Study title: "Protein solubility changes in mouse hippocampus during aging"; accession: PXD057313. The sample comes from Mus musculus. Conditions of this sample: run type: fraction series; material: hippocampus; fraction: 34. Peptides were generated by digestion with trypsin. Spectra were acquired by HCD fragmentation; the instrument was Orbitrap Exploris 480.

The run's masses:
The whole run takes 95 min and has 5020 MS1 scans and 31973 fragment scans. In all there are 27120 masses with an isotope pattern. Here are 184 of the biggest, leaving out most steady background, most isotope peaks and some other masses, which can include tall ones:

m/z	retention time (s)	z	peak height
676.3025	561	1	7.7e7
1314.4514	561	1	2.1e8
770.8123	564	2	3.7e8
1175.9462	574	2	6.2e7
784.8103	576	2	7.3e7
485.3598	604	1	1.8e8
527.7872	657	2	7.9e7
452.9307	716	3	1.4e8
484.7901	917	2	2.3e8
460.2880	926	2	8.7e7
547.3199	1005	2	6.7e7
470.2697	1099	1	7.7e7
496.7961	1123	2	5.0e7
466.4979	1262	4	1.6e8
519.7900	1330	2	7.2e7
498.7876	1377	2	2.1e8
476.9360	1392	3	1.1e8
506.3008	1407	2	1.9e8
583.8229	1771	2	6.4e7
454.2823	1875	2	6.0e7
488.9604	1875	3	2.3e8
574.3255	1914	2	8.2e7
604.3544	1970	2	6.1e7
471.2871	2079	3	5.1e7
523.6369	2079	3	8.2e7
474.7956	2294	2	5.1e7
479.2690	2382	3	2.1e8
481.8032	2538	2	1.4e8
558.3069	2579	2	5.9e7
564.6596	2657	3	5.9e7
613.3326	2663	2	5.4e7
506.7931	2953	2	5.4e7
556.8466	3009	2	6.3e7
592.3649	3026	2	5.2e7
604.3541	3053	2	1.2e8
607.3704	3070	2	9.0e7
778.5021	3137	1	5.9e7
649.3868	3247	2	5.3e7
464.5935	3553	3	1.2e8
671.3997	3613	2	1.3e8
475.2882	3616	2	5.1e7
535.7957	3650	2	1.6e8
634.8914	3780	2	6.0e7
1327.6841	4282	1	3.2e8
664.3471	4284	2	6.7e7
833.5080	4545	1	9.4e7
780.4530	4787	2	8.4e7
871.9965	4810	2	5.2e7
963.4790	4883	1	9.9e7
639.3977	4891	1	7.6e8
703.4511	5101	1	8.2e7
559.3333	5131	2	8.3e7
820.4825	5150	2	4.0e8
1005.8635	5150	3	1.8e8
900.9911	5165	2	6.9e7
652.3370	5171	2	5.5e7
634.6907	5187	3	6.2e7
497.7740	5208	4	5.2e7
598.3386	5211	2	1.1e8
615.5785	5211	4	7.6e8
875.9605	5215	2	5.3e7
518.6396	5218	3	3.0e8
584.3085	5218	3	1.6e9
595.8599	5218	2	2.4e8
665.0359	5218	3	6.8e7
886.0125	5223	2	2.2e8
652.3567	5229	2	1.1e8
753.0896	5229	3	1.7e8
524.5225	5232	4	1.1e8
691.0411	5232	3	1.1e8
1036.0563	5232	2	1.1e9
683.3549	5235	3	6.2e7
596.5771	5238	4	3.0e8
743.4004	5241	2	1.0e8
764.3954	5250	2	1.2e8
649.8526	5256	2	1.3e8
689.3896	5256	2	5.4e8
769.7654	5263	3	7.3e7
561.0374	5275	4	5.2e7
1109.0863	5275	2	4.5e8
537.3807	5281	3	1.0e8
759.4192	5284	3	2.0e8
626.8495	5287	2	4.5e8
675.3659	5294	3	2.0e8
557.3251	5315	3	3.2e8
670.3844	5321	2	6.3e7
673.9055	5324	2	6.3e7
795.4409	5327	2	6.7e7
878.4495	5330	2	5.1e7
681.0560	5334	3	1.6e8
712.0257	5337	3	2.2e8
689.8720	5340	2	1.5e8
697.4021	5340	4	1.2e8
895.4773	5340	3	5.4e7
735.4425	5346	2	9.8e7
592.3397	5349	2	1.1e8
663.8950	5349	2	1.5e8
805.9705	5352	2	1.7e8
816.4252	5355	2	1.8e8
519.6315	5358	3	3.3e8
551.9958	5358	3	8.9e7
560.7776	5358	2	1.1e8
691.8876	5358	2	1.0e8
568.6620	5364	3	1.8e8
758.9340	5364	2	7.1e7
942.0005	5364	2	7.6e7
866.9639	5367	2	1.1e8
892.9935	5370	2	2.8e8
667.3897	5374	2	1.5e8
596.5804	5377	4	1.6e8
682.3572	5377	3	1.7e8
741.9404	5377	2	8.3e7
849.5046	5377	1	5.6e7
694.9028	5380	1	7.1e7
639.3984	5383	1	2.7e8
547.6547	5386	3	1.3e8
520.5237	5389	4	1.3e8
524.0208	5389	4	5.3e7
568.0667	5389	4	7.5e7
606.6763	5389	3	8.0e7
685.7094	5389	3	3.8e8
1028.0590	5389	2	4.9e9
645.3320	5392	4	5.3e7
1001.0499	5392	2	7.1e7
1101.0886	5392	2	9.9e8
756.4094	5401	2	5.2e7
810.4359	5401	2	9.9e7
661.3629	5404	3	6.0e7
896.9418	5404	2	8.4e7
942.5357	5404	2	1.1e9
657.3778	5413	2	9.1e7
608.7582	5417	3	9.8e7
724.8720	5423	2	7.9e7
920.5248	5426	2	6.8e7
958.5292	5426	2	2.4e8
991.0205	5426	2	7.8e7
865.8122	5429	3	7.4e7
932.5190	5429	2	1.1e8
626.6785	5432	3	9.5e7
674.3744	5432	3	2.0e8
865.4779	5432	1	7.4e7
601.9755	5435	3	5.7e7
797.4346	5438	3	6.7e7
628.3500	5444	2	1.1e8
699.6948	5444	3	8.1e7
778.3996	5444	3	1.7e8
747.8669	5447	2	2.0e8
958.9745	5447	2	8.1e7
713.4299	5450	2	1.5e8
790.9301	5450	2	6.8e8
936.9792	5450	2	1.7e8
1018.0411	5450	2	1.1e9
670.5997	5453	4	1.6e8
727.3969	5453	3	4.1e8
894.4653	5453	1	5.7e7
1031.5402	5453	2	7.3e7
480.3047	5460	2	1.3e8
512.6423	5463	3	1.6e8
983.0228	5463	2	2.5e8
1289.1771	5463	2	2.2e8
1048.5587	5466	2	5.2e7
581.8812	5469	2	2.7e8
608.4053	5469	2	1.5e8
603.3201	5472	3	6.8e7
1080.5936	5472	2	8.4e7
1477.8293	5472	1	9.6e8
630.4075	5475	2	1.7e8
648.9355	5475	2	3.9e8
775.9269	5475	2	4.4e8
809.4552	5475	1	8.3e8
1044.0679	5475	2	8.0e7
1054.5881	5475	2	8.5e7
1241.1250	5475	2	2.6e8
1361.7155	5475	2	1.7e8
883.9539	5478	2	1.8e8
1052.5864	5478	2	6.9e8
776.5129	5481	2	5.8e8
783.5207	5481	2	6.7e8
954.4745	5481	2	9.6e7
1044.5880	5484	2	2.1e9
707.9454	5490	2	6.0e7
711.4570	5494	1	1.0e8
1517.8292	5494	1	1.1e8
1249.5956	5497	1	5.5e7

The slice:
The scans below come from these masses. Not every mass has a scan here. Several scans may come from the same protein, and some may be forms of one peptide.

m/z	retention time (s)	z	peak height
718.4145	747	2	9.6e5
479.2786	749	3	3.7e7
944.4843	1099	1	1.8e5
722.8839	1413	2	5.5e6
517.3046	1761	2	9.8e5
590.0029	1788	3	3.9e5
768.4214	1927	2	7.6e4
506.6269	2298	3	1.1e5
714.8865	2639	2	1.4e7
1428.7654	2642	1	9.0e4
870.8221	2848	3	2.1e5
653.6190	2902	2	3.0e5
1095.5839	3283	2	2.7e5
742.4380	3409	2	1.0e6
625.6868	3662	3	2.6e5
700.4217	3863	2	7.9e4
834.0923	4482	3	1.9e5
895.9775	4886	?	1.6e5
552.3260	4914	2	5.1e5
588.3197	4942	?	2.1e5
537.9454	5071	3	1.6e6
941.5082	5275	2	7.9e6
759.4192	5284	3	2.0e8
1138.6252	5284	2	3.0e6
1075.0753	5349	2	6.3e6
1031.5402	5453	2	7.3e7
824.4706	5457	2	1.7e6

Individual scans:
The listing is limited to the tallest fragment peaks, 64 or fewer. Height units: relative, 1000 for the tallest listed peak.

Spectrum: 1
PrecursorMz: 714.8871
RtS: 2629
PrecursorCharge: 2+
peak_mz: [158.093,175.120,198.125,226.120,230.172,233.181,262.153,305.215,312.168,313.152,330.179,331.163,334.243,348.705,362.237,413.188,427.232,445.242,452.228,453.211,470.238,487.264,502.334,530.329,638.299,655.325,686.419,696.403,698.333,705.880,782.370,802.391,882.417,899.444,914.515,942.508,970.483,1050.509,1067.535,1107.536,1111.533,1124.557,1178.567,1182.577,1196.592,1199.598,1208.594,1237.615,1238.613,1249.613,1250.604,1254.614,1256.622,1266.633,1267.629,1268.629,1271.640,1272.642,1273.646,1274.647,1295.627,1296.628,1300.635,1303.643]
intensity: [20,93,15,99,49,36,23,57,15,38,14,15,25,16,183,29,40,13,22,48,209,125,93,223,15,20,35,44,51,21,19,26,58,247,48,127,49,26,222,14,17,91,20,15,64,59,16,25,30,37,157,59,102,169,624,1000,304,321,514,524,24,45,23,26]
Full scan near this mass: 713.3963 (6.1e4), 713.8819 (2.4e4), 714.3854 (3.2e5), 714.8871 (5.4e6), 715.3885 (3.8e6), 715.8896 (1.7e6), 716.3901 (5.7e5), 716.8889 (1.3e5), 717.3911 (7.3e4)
Best match: [+304.2071]-GPAPSPMPQSR (0.99)
Source protein: Spectrin beta chain (Sptbn2, Q68FG2)
Assignments: y1-NH3 (158.093); y1 (175.120); y2 (262.153); tag ion (305.215); internal-PQS (313.152); a1 (334.243); b1 (362.237); internal-PSPM (413.188); y4-NH3 (470.238); y4 (487.264); a3 (502.334); b3 (530.329); internal-PSPMPQ (638.299); b5-H2O (696.403); y6-NH3 (698.333); prec-H2O++ (705.880); y7 (802.391); y8-NH3 (882.417); y8 (899.444); a7 (914.515); b7 (942.508); y9 (970.483); y10-NH3 (1050.509); y10 (1067.535); b10-NH3 (1237.615); b10-NH3 isotope (1238.613)

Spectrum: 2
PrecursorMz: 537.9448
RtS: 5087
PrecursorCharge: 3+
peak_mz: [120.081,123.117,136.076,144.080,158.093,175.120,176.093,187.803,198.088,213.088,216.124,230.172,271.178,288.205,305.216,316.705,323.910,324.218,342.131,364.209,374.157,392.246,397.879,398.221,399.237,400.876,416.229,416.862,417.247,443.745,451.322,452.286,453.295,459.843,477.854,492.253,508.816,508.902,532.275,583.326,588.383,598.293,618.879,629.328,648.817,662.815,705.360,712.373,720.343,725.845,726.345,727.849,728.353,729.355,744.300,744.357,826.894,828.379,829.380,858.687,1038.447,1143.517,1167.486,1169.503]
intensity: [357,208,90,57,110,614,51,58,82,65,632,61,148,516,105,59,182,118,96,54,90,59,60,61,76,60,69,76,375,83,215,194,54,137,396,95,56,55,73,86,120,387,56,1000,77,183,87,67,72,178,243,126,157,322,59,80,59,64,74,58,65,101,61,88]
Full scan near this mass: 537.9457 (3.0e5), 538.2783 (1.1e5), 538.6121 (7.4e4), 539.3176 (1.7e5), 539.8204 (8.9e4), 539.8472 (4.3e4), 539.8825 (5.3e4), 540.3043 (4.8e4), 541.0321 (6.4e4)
Best match: [+304.2071]-FMERDPDELR (0.99)
Source protein: Ubiquitin carboxyl-terminal hydrolase isozyme L3 (Uchl3, Q9JKB1) (or a close relative)
Assignments: imm F (120.081); y1-NH3 (158.093); y1 (175.120); internal-DP (213.088); y2-NH3 (271.178); y2 (288.205); tag ion (305.216); internal-PDE (342.131); y3-H2O (399.237); y3 (417.247); b1 (452.286); b5++ (492.253); y4 (532.275); b2 (583.326); b7++ (598.293); y5 (629.328); b8++ (662.815); b3 (712.373); y6-H2O (726.345); y6 (744.357); y9-NH3 (1143.517)

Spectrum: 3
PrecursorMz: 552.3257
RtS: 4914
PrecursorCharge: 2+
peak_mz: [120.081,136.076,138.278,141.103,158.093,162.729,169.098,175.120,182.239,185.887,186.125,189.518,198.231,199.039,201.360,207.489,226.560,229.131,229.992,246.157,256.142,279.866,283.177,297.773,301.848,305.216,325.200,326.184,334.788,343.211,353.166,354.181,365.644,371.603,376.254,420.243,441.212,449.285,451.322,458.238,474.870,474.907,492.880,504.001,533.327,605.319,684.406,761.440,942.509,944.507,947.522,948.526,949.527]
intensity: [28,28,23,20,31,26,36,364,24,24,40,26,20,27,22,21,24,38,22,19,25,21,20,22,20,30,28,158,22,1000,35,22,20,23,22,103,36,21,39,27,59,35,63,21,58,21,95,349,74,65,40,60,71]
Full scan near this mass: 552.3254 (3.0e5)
Best match: [+304.2071]-DLLDPAR (0.99)
Source protein: E3 ubiquitin-protein transferase MAEA (Maea, Q4VC33)
Assignments: internal-PA-CO (141.103); y1-NH3 (158.093); internal-PA (169.098); y1 (175.120); y2-NH3 (229.131); y2 (246.157); tag ion (305.216); y3-H2O (325.200); y3-NH3 (326.184); y3 (343.211); b1 (420.243); y4-NH3 (441.212); y4 (458.238); b2 (533.327); y6 (684.406); b4 (761.440)

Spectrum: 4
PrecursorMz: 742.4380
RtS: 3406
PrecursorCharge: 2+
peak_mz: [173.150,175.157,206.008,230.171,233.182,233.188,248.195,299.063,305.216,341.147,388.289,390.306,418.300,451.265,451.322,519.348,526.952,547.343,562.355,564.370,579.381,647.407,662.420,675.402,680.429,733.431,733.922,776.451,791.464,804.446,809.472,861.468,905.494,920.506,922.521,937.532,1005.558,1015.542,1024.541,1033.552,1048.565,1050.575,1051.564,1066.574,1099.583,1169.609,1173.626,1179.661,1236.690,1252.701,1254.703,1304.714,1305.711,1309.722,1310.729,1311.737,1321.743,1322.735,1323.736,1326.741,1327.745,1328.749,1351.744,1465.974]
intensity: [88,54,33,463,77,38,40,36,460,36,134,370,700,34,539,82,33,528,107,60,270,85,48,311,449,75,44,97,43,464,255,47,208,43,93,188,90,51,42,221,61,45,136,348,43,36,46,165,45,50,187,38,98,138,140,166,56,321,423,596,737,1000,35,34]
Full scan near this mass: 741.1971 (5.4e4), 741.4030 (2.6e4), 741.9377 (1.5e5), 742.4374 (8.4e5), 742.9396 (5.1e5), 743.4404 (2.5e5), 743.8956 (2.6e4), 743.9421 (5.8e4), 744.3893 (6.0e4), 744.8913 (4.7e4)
Best match: [+304.2071]-IEQETQK[+304.2071] (0.99)
Source protein: Rho-associated protein kinase 2 (Rock2, P70336)
Assignments: tag ion (305.216); a1 (390.306); b1 (418.300); y1 (451.322); a2 (519.348); b2 (547.343); y2-NH3 (562.355); y2 (579.381); a3 (647.407); y3-H2O (662.420); b3 (675.402); y3 (680.429); prec-H2O++ (733.431); prec-NH3++ (733.922); a4 (776.451); y4-H2O (791.464); b4 (804.446); y4 (809.472); b5 (905.494); y5-NH3 (920.506); y5 (937.532); a6 (1005.558); b6-H2O (1015.542); b6 (1033.552); y6-H2O (1048.565); y6 (1066.574)

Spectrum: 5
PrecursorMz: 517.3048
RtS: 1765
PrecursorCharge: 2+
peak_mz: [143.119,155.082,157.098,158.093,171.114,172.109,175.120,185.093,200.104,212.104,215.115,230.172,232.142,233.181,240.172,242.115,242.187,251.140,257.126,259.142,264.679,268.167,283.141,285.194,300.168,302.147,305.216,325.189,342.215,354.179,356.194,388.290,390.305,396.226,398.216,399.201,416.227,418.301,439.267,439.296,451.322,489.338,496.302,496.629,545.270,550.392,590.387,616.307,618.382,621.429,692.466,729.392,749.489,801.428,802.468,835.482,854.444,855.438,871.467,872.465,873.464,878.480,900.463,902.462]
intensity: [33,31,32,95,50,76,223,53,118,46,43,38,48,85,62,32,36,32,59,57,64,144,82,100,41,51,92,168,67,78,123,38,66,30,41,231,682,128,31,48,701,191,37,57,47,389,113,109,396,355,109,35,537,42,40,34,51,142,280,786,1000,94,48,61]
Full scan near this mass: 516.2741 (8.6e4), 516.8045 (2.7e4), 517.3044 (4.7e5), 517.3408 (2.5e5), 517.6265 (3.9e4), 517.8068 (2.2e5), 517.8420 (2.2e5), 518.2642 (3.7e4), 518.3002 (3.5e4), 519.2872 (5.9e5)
Best match: [+304.2071]-LAEPSGR (0.98)
Source protein: Dapper homolog 3 (Dact3, Q0PHV7)
Assignments: y1-NH3 (158.093); y1 (175.120); y4-NH3++ (200.104); y2-NH3 (215.115); y2 (232.142); internal-PSG (242.115); y3-NH3 (302.147); tag ion (305.216); a1 (390.305); y4-H2O (398.216); y4-NH3 (399.201); y4 (416.227); b1 (418.301); b2 (489.338); y5 (545.270); a3 (590.387); y6 (616.307); b3 (618.382); b5 (802.468)

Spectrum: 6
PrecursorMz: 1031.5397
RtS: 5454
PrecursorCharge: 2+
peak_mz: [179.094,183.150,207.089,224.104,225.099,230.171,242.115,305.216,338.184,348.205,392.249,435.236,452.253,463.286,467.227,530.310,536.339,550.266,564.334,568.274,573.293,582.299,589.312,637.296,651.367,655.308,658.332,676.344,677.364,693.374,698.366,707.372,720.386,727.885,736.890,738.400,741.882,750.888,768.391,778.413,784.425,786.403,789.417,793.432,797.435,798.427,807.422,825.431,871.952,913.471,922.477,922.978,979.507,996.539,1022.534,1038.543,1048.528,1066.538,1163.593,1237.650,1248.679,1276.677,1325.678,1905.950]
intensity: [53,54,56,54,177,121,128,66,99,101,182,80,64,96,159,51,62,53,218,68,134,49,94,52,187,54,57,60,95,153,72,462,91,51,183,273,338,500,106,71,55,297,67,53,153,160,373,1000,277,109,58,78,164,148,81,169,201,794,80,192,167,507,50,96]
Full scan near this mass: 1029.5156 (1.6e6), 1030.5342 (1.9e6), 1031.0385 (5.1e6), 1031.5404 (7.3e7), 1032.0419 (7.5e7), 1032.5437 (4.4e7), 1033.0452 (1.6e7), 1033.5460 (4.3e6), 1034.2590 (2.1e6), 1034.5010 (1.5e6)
Best match: [+304.2071]-SATSSSPGSPIHSLETSL (0.50); [+304.2071]-SATSSSPGSPLHSLETSL (0.50)
These differ only by I and L, which have the same mass.
Source protein: Plasma membrane calcium-transporting ATPase 1 (Atp2b1, G5E829) (or a close relative)
Assignments, taking the likeliest candidate: internal-HS-H2O (207.089); internal-SPG-H2O (224.104); internal-HS (225.099); internal-SPG (242.115); tag ion (305.216); internal-IHS (338.184); internal-PIH (348.205); b1 (392.249); internal-SPIH (435.236); internal-PGSPI (452.253); b2 (463.286); internal-HSLE (467.227); a3 (536.339); b3 (564.334); internal-PGSPIH (589.312); b4 (651.367); internal-PIHSLE (677.364); b12-H2O++ (698.366); b12++ (707.372); b5-H2O (720.386); b5 (738.400); b13-H2O++ (741.882); b13++ (750.888); y7-H2O (768.391); y7 (786.403); a6 (797.435); b14-H2O++ (798.427); b6 (825.431); b15++ (871.952); b16-H2O++ (913.471); b7 (922.477); b8 (979.507); y9 (996.539); prec-H2O++ (1022.534); a9 (1038.543); b9-H2O (1048.528); b9 (1066.538); b10 (1163.593); y12 (1237.650); a11 (1248.679); b11 (1276.677)

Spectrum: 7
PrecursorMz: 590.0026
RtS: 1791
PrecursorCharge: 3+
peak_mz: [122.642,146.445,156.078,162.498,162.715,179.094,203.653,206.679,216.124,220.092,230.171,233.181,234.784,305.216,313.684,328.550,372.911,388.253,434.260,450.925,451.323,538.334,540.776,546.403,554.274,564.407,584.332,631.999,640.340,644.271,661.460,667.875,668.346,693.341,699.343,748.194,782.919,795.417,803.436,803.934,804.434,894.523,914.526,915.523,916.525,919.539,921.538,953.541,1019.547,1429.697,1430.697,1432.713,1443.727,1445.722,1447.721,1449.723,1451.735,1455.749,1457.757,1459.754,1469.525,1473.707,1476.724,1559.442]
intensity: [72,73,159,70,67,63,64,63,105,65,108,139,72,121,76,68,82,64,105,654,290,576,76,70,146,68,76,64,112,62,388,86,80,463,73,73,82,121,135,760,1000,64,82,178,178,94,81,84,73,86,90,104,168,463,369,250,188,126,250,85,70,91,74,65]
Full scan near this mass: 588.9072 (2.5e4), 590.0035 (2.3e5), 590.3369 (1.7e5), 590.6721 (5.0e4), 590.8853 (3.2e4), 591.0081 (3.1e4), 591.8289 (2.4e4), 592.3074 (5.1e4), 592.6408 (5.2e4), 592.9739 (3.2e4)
Best match: [+304.2071]-EGSDSGNRPIK[+304.2071] (0.98)
Source protein: GATOR2 complex protein WDR59 (Wdr59, Q8C0M0)
Assignments: tag ion (305.216); b1 (434.260); y1 (451.323); y7++ (538.334); b8++ (554.274); y2 (564.407); prec-NH3+++ (584.332); y3 (661.460); y10++ (667.875); b4 (693.341)

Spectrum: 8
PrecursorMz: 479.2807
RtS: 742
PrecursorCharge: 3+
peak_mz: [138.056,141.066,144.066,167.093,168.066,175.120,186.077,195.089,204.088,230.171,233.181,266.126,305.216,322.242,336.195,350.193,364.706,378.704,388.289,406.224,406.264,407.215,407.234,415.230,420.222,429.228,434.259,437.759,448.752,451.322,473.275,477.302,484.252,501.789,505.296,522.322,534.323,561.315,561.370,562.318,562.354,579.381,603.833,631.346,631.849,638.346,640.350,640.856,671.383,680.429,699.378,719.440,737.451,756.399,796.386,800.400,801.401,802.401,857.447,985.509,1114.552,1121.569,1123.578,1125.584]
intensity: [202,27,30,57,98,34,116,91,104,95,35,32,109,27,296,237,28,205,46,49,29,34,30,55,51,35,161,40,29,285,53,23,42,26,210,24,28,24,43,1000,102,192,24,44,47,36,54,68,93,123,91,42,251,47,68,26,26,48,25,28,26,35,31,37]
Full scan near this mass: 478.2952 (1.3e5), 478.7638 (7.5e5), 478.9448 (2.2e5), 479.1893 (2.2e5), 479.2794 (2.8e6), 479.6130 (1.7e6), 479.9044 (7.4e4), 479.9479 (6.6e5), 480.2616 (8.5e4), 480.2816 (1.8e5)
Best match: [+304.2071]-EAGHGTQK[+304.2071] (0.99)
Source protein: Plasma membrane calcium-transporting ATPase 1 (Atp2b1, G5E829)
Assignments: internal-GH-CO (167.093); internal-GH (195.089); internal-AGH (266.126); tag ion (305.216); b4++ (350.193); b5++ (378.704); a1 (406.264); b6-H2O++ (420.222); b6++ (429.228); b1 (434.259); y5++ (437.759); y1 (451.322); prec-H2O+++ (473.275); a2 (477.302); b7-H2O++ (484.252); y7++ (501.789); b2 (505.296); a3 (534.323); y2-H2O (561.370); b3 (562.318); y2-NH3 (562.354); y2 (579.381); a4 (671.383); y3 (680.429); b4 (699.378); y4-H2O (719.440); y4 (737.451); b5 (756.399); b6 (857.447); b7 (985.509)

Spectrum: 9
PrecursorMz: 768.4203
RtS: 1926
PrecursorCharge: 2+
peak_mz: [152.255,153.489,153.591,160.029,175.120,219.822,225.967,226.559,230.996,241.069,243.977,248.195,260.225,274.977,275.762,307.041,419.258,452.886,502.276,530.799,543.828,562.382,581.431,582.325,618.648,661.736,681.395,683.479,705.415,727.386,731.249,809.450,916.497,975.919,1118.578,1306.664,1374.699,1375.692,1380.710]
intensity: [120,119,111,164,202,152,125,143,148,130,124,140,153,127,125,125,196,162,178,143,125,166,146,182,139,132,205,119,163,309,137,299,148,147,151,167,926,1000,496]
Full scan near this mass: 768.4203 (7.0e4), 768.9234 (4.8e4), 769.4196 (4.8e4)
Best match: [+304.2071]-NYVQPQAQQR (0.99)
Source protein: C-Cbl associated protein (Sorbs1, A0A1L7NR63)
Assignments: y1 (175.120); b1 (419.258); y4 (502.276); b2 (582.325); b3 (681.395); y6 (727.386); b4 (809.450)

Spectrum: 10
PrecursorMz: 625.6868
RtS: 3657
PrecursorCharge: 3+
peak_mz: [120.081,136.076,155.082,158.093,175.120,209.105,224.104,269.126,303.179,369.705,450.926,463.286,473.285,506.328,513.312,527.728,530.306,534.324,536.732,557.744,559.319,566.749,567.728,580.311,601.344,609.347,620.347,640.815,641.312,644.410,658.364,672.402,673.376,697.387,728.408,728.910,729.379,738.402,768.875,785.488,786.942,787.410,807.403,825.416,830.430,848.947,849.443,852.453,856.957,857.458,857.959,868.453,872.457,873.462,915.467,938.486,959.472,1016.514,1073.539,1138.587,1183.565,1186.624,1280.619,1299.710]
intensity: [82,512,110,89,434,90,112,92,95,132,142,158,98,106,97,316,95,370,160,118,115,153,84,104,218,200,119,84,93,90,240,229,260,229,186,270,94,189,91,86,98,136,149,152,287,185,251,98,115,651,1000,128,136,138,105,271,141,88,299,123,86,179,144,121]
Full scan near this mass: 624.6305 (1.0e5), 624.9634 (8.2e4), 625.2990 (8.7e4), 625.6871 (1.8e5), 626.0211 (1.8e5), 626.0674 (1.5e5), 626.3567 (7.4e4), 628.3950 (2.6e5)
Best match: [+304.2071]-DRIIGTQEQLNQR (0.99)
Source protein: Spectrin beta chain (Sptbn2, Q68FG2)
Assignments: y1-NH3 (158.093); y1 (175.120); y2 (303.179); y4 (530.306); b2-NH3 (559.319); b8++ (609.347); y5 (658.364); b3-NH3 (672.402); b9++ (673.376); y12++ (728.408); y12++ isotope (728.910); b4-NH3 (785.488); b11++ (786.942); y6 (787.410); y7 (915.467); y8 (1016.514); y9 (1073.539); y10 (1186.624); y11 (1299.710)

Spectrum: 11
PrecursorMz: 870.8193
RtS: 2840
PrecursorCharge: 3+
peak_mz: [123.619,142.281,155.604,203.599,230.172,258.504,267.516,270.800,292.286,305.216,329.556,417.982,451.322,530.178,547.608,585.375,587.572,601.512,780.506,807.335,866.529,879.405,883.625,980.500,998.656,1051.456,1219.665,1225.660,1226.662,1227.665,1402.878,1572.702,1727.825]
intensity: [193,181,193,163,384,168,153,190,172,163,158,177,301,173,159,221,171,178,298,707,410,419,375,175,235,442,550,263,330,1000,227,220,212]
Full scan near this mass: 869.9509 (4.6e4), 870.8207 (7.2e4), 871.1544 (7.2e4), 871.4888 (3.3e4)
Best match: [+304.2071]-SEEGGDGDEK[+304.2071]DK[+304.2071]K[+304.2071] (0.90)
Source protein: Plasma membrane calcium-transporting ATPase 1 (Atp2b1, G5E829)
Assignments: tag ion (305.216); y1 (451.322); y5++ (780.506); y7++ (866.529); b6 (879.405); y2 (883.625); y3 (998.656); b8 (1051.456); b11 (1727.825)

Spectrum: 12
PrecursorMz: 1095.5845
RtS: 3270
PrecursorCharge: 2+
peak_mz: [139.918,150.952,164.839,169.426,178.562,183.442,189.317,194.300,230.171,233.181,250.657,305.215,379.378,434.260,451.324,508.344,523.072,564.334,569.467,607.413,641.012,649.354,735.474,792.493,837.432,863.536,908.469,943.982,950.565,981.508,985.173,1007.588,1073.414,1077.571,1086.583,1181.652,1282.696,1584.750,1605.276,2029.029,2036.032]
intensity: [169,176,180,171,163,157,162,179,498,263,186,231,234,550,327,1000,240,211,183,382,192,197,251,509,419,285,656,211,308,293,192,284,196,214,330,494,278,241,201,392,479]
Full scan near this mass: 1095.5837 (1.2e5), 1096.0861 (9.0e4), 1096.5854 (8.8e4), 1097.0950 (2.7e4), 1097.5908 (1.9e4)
Best match: [+304.2071]-EGTGSTATSSGSAGGAVGK[+304.2071] (0.99)
Source protein: Eukaryotic translation initiation factor 3 subunit H (Eif3h, Q91WK2)
Assignments: tag ion (305.215); b1 (434.260); y1 (451.324); y2 (508.344); a3 (564.334); y3 (607.413); b4 (649.354); y5 (735.474); y6 (792.493); b6 (837.432); y7 (863.536); b7 (908.469); y8 (950.565); y9 (1007.588); prec-H2O++ (1086.583); y11 (1181.652); y12 (1282.696)

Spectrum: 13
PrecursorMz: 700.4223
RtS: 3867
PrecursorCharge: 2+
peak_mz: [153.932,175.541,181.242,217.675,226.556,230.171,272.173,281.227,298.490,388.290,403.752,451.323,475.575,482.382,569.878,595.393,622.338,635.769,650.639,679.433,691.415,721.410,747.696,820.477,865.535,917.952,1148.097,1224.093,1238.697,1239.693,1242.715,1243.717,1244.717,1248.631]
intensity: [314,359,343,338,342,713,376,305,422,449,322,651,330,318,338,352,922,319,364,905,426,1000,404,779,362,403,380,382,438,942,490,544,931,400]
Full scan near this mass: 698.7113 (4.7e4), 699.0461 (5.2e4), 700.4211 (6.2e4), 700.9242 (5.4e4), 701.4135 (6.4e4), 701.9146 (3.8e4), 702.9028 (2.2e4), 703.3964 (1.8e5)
Best match: [+304.2071]-TESVVEK[+304.2071] (0.60); anything else (0.40)
Source protein: Plexin-C1 (Plxnc1, Q9QZC2) (or a close relative), if the peptide is right
Assignments: y1 (451.323); b3 (622.338); y3 (679.433); prec-H2O++ (691.415); b4 (721.410); b5 (820.477); y5 (865.535)

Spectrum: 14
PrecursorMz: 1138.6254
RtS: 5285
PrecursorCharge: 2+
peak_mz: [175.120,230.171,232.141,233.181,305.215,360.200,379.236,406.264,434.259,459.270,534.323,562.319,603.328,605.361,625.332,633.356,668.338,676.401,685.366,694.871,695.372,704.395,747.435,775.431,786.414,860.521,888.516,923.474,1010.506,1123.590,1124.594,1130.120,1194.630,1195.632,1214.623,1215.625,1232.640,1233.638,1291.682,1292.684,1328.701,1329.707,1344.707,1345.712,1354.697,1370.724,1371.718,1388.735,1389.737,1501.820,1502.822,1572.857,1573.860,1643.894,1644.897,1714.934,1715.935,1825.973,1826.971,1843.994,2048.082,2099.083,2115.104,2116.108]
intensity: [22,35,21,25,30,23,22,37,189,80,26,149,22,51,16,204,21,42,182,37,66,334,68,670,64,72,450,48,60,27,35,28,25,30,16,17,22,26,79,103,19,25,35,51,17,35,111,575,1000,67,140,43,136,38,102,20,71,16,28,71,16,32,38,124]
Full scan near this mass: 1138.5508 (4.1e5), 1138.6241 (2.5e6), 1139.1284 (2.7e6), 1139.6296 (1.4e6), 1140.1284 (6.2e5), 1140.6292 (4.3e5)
Best match: [+304.2071]-EQAAALPPALSHTPEVQGR (0.99)
Source protein: Spectrin beta chain (Sptbn2, Q68FG2)
Assignments: y1 (175.120); y2 (232.141); tag ion (305.215); y3 (360.200); internal-ALPP (379.236); a1 (406.264); b1 (434.259); y4 (459.270); a2 (534.323); b2 (562.319); internal-PPALSH (603.328); a3 (605.361); b3 (633.356); y6-NH3 (668.338); a4 (676.401); y6 (685.366); y13++ (694.871); b4 (704.395); a5 (747.435); b5 (775.431); y7 (786.414); a6 (860.521); b6 (888.516); y8 (923.474); y9 (1010.506); y10 (1123.590); y10 isotope (1124.594); prec-NH3++ (1130.120); y11 (1194.630); y11 isotope (1195.632); y12 (1291.682); y12 isotope (1292.684); y13-H2O (1370.724); y13-NH3 (1371.718); y13 (1388.735); y14 (1501.820); y15 (1572.857); b13-H2O (1573.860); y16 (1643.894); y17 (1714.934); y18-NH3 (1825.973); y18-NH3 isotope (1826.971)

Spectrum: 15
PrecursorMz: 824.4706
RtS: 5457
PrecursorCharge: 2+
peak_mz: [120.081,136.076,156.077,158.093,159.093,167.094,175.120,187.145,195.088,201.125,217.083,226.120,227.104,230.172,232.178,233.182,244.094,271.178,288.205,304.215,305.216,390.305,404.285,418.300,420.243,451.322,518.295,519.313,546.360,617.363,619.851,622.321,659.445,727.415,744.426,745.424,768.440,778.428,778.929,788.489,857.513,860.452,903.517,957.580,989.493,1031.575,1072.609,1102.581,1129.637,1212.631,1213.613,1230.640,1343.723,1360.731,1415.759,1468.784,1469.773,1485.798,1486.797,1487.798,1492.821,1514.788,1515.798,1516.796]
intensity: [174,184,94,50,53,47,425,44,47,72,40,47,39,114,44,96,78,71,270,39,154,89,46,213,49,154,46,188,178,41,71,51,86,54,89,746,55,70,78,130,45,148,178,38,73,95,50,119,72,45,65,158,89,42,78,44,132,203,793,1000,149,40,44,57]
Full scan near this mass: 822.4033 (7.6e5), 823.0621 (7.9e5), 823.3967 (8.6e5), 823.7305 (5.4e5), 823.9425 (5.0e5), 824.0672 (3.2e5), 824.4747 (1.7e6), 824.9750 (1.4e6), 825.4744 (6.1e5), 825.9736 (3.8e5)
Best match: [+304.2071]-LQLEDQVTELR (0.99)
Source protein: Calcium-binding and coiled-coil domain-containing protein 1 (Calcoco1, Q8CGU1)
Assignments: y1-NH3 (158.093); y1 (175.120); internal-VT (201.125); internal-DQ (244.094); y2-NH3 (271.178); y2 (288.205); tag ion (305.216); a1 (390.305); b1 (418.300); y4 (518.295); b2 (546.360); y5 (617.363); b3 (659.445); y6-H2O (727.415); y6 (745.424); b4 (788.489); y7 (860.452); b5 (903.517); y8 (989.493); b6 (1031.575); y9 (1102.581); y10-H2O (1212.631); y10-NH3 (1213.613); y10 (1230.640); b9 (1360.731)

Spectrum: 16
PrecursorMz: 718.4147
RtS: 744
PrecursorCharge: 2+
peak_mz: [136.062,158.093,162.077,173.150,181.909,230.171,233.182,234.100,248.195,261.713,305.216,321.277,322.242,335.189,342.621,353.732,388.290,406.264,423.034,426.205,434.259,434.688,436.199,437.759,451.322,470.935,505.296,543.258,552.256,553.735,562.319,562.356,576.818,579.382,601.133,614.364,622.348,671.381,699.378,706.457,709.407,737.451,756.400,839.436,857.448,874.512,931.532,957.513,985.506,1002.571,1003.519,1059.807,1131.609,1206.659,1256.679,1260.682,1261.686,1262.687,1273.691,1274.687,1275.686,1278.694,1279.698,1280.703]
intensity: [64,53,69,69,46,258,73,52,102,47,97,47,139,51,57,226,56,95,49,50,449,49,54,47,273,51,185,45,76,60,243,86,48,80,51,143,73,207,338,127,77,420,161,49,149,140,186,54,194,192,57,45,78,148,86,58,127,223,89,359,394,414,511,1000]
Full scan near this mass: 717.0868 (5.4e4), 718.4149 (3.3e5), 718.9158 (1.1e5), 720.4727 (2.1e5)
Same neutral mass as scan 8, in a different charge state and at about the same time. The peaks in common include scan 8's b4, b5, b6, b7, y1, y2, y4 and y5++.
Best match: [+304.2071]-EAGHGTQK[+304.2071] (0.99)
Source protein: Plasma membrane calcium-transporting ATPase 1 (Atp2b1, G5E829)
Assignments: tag ion (305.216); a1 (406.264); b1 (434.259); y5++ (437.759); y1 (451.322); b2 (505.296); b3 (562.319); y2-NH3 (562.356); y2 (579.382); a4 (671.381); b4 (699.378); prec-H2O++ (709.407); y4 (737.451); b5 (756.400); b6-H2O (839.436); b6 (857.448); y5 (874.512); y6 (931.532); a7 (957.513); b7 (985.506); y7 (1002.571)

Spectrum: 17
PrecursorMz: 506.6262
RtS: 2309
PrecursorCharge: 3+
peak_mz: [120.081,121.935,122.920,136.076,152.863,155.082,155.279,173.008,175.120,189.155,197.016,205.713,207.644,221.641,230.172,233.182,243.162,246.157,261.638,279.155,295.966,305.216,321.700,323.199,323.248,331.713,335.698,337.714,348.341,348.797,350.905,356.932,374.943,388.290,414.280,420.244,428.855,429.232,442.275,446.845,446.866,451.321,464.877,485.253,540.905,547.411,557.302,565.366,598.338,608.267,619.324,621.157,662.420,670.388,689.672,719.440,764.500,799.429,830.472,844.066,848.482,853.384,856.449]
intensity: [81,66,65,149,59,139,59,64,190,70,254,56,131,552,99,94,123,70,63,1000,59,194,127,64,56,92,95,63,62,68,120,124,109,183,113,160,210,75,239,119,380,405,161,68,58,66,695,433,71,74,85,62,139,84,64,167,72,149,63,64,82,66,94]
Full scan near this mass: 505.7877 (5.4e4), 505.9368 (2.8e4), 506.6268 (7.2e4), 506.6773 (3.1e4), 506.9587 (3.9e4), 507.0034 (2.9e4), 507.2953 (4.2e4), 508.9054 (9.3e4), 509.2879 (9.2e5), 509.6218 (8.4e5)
Best match: [+304.2071]-HDLEGPNK[+304.2071] (0.99)
Source protein: Spectrin beta chain (Sptb, Q3UGX2)
Assignments: internal-GP (155.082); b1++ (221.641); b2++ (279.155); tag ion (305.216); y3-NH3++ (323.199); y3++ (331.713); b3++ (335.698); a1 (414.280); b1 (442.275); y1 (451.321); b2 (557.302); y2 (565.366); y3 (662.420); b3 (670.388); y4 (719.440); b4 (799.429); y5-H2O (830.472); y5 (848.482); b5 (856.449)

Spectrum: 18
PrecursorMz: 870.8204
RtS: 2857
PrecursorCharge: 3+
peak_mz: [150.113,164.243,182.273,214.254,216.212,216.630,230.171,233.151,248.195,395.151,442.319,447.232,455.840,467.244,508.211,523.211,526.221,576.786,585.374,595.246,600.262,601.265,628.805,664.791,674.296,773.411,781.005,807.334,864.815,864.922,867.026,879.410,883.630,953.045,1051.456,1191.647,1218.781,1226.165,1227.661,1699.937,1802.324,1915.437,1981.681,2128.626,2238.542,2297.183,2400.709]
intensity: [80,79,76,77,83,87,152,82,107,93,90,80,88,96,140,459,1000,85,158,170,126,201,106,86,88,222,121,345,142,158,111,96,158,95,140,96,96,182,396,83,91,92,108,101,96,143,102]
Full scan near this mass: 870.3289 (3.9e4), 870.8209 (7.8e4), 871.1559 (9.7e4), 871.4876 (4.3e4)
The same precursor as scan 11 and at about the same time. The peaks in common include that scan's b6, b8 and y2.
Best match: [+304.2071]-SEEGGDGDEK[+304.2071]DK[+304.2071]K[+304.2071] (0.90)
Source protein: Plasma membrane calcium-transporting ATPase 1 (Atp2b1, G5E829)
Assignments: y2++ (442.319); prec-H2O+++ (864.815); b6 (879.410); y2 (883.630); b8 (1051.456)

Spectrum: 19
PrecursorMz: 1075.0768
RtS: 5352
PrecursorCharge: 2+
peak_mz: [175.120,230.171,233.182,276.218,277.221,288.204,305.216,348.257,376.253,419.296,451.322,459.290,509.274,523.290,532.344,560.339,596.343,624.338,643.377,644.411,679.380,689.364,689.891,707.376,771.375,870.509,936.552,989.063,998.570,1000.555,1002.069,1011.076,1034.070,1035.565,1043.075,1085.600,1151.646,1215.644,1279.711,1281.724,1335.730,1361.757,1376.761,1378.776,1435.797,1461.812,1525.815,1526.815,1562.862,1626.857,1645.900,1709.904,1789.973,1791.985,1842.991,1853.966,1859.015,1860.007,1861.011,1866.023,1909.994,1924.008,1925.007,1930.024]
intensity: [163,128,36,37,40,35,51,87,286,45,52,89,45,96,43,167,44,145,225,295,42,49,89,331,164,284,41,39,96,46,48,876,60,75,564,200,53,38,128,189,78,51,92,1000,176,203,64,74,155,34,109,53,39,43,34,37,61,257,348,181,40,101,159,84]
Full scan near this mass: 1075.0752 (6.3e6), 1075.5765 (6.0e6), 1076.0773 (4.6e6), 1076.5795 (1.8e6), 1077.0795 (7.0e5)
Best match: [+304.2071]-AM[+15.9949]TM[+15.9949]PPVSQPEGSIVLR (0.99)
Source protein: Spectrin beta chain (Sptbn2, Q68FG2)
Assignments: y1 (175.120); y2 (288.204); tag ion (305.216); a1 (348.257); b1 (376.253); b2-CH4SO (459.290); internal-PPVSQ (509.274); b2 (523.290); b3-CH4SO (560.339); a3 (596.343); b3 (624.338); y6 (644.411); y13++ (689.891); b4-CH4SO (707.376); b4 (771.375); y8 (870.509); y9 (998.570); b7-CH4SO (1000.555); prec-CH4SO++ (1043.075); y10 (1085.600); b9-CH4SO (1215.644); y12 (1281.724); y13-NH3 (1361.757); y13 (1378.776); y14-CH4SO (1461.812); y14 (1525.815); y14 isotope (1526.815); y15-CH4SO (1562.862); y15 (1626.857); y16-CH4SO (1709.904)

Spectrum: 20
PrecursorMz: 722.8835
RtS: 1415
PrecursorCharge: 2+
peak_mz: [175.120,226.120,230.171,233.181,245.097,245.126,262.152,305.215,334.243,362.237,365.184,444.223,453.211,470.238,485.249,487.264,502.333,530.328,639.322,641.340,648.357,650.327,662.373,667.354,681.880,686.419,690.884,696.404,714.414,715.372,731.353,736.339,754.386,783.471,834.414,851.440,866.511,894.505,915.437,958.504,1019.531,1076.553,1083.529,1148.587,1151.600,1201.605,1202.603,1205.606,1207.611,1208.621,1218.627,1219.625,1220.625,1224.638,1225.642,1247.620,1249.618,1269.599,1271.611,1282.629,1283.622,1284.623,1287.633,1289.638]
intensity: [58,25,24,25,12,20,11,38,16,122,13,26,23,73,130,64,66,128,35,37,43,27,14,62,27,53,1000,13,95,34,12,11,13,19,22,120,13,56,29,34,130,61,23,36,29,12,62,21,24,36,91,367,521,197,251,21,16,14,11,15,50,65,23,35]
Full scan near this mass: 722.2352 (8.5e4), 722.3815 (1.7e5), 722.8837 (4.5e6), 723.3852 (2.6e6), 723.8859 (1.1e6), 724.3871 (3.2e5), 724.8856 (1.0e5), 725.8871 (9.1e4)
Compared with scan 1, this peptide measures about 15.99 Da heavier. Shared peaks include scan 1's b1, b3, y1, y2 and y4. Moved by the same mass: that scan's b7 to 958.504, y8 to 915.437, y10 to 1083.529.
Best match: [+304.2071]-GPAPSPM[+15.9949]PQSR (0.99)
Source protein: Spectrin beta chain (Sptbn2, Q68FG2)
Assignments: y1 (175.120); y2-NH3 (245.126); y2 (262.152); tag ion (305.215); a1 (334.243); b1 (362.237); y4-NH3 (470.238); y4 (487.264); a3 (502.333); b3 (530.328); y6-CH4SO (667.354); a5 (686.419); prec-CH4SO++ (690.884); b5-H2O (696.404); b5 (714.414); y6 (731.353); y7-CH4SO (754.386); y8-CH4SO (851.440); b7-CH4SO (894.505); y8 (915.437); b7 (958.504); y10-CH4SO (1019.531); y10 (1083.529)

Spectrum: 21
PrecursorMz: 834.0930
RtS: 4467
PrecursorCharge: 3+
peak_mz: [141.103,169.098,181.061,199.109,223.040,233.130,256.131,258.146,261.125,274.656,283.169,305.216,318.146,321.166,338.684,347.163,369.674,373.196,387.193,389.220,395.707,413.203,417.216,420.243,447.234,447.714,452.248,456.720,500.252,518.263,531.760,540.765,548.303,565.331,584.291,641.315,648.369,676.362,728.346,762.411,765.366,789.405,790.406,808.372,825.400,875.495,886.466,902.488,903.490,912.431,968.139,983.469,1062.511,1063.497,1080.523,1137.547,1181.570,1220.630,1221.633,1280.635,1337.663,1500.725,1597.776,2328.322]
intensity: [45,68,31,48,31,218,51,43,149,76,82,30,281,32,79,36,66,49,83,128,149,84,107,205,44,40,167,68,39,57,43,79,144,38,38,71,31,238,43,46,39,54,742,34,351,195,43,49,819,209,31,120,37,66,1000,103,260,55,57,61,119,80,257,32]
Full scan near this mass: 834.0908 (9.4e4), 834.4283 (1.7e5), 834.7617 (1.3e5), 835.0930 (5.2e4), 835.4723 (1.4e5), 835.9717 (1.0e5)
Best match: [+304.2071]-DQQNLPYGVTPASPSGHSQGR (0.99)
Source protein: Serine/threonine-protein kinase MARK2 (Mark2, Q05512)
Assignments: internal-PA-CO (141.103); internal-PA (169.098); internal-TP (199.109); internal-PY-CO (233.130); internal-PAS (256.131); internal-GVT (258.146); internal-PY (261.125); tag ion (305.216); internal-PYG (318.146); y8++ (413.203); internal-PYGV (417.216); b1 (420.243); y4 (447.234); y9-H2O++ (447.714); y9++ (456.720); internal-PYGVT (518.263); y11-H2O++ (531.760); y11++ (540.765); b2 (548.303); y5 (584.291); y6 (641.315); a3 (648.369); b3 (676.362); y7 (728.346); a4 (762.411); b4 (790.406); y8-NH3 (808.372); y8 (825.400); a5 (875.495); b5-NH3 (886.466); b5 (903.490); y9 (912.431); y10 (983.469); y11-H2O (1062.511); y11-NH3 (1063.497); y11 (1080.523); y12 (1181.570); b8 (1220.630); b8 isotope (1221.633); y13 (1280.635); y14 (1337.663); y15 (1500.725); y16 (1597.776)

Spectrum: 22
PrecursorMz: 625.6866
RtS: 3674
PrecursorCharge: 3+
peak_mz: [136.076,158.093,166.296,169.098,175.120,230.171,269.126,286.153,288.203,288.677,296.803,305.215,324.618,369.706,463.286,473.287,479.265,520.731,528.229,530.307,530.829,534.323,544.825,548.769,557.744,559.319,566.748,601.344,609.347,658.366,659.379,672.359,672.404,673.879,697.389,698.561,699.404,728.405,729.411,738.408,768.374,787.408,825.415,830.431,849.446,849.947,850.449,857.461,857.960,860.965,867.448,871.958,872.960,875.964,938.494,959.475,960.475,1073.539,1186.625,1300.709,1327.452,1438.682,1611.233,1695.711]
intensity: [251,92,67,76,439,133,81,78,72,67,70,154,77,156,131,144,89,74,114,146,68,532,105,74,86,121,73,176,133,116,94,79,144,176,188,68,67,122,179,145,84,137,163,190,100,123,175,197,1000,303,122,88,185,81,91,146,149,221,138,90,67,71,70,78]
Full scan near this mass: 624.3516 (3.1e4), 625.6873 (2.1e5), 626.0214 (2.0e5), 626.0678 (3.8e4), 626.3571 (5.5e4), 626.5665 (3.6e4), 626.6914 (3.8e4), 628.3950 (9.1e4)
The same precursor as scan 10 and at about the same time. The peaks in common include scan 10's b8++, y1, y4, y5, y6, y9, y10 and y12++.
Best match: [+304.2071]-DRIIGTQEQLNQR (0.99)
Source protein: Spectrin beta chain (Sptbn2, Q68FG2)
Assignments: y1-NH3 (158.093); y1 (175.120); y2-NH3 (286.153); b2++ (288.677); tag ion (305.215); y4 (530.307); b7++ (544.825); b2-NH3 (559.319); b8++ (609.347); y5 (658.366); b3-NH3 (672.404); y12++ (728.405); y6 (787.408); y9 (1073.539); y10 (1186.625)

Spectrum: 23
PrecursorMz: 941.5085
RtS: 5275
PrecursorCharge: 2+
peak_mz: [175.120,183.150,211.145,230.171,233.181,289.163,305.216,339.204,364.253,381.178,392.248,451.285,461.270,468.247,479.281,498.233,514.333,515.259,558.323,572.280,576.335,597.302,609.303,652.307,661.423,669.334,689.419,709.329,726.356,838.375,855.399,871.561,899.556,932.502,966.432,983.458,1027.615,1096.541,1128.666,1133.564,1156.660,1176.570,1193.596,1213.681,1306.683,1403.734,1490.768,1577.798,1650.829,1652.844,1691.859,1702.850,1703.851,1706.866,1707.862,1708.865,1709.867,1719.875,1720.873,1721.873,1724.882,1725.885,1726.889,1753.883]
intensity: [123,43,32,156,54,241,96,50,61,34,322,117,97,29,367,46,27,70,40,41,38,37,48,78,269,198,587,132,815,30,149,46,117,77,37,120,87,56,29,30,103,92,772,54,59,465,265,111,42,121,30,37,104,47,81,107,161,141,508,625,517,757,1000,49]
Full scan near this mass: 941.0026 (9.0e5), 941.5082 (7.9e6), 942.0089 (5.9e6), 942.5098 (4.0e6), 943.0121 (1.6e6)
Best match: [+304.2071]-SSPLPLQEGPGPEGGR (0.99)
Source protein: Coronin-7 (Coro7, Q9D2V7)
Assignments: y1 (175.120); internal-PL-CO (183.150); internal-PL (211.145); y3 (289.163); tag ion (305.216); internal-PLQ (339.204); a1 (364.253); internal-PGPE (381.178); b1 (392.248); a2 (451.285); b2-H2O (461.270); internal-PLQE (468.247); b2 (479.281); y5-NH3 (498.233); y5 (515.259); b3-H2O (558.323); y6 (572.280); b3 (576.335); y12++ (597.302); y7-NH3 (652.307); a4 (661.423); y7 (669.334); b4 (689.419); y8-NH3 (709.329); y8 (726.356); y9-NH3 (838.375); y9 (855.399); a6 (871.561); b6 (899.556); prec-H2O++ (932.502); y10-NH3 (966.432); y10 (983.458); b7 (1027.615); y11 (1096.541); a8 (1128.666); b8 (1156.660); y12-NH3 (1176.570); y12 (1193.596); b9 (1213.681); y13 (1306.683); y14 (1403.734); y15 (1490.768)

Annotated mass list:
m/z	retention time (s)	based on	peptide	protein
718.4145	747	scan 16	[+304.2071]-EAGHGTQK[+304.2071]	Atp2b1
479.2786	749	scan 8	[+304.2071]-EAGHGTQK[+304.2071]	Atp2b1
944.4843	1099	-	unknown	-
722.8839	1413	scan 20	[+304.2071]-GPAPSPM[+15.9949]PQSR	Sptbn2
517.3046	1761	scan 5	[+304.2071]-LAEPSGR	Dact3
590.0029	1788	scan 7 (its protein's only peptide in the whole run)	[+304.2071]-EGSDSGNRPIK[+304.2071]	Wdr59 (rests on one peptide)
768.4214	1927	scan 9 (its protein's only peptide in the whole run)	[+304.2071]-NYVQPQAQQR	Sorbs1 (rests on one peptide)
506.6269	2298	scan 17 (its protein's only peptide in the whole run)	[+304.2071]-HDLEGPNK[+304.2071]	Sptb (rests on one peptide)
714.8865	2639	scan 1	[+304.2071]-GPAPSPMPQSR	Sptbn2
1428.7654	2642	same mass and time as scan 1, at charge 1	[+304.2071]-GPAPSPMPQSR	Sptbn2
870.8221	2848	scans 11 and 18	[+304.2071]-SEEGGDGDEK[+304.2071]DK[+304.2071]K[+304.2071]	Atp2b1
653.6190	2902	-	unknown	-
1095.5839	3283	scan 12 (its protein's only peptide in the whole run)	[+304.2071]-EGTGSTATSSGSAGGAVGK[+304.2071]	Eif3h (rests on one peptide)
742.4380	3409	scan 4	[+304.2071]-IEQETQK[+304.2071]	Rock2
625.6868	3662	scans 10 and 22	[+304.2071]-DRIIGTQEQLNQR	Sptbn2
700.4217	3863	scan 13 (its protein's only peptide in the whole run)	[+304.2071]-TESVVEK[+304.2071] (uncertain)	Plxnc1 (or a close relative), if the peptide is right (rests on one peptide)
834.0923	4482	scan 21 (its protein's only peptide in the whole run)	[+304.2071]-DQQNLPYGVTPASPSGHSQGR	Mark2 (rests on one peptide)
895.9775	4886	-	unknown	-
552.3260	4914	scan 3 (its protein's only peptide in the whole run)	[+304.2071]-DLLDPAR	Maea (rests on one peptide)
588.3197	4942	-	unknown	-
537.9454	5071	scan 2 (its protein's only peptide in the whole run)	[+304.2071]-FMERDPDELR	Uchl3 (or a close relative) (rests on one peptide)
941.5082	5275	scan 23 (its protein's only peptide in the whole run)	[+304.2071]-SSPLPLQEGPGPEGGR	Coro7 (rests on one peptide)
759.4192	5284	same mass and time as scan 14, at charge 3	[+304.2071]-EQAAALPPALSHTPEVQGR	Sptbn2
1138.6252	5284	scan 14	[+304.2071]-EQAAALPPALSHTPEVQGR	Sptbn2
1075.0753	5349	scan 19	[+304.2071]-AM[+15.9949]TM[+15.9949]PPVSQPEGSIVLR	Sptbn2
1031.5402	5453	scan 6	[+304.2071]-SATSSSPGSPIHSLETSL (I or L uncertain)	Atp2b1 (or a close relative)
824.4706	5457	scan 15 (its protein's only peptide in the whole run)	[+304.2071]-LQLEDQVTELR	Calcoco1 (rests on one peptide)

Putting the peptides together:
- Scans 1, 10, 14, 19, 20 and 22: 4 peptides of Spectrin beta chain (Sptbn2, Q68FG2). These scans cover residues 808-826, 927-939, 2188-2198 and 2352-2368 of its 2388 residues.
- Scans 6, 8, 11, 16 and 18: 3 peptides of Plasma membrane calcium-transporting ATPase 1 (Atp2b1, G5E829). These scans cover residues 338-350, 1071-1078 and 1203-1220 of its 1220 residues. 1 of the peptides could also come from a close relative.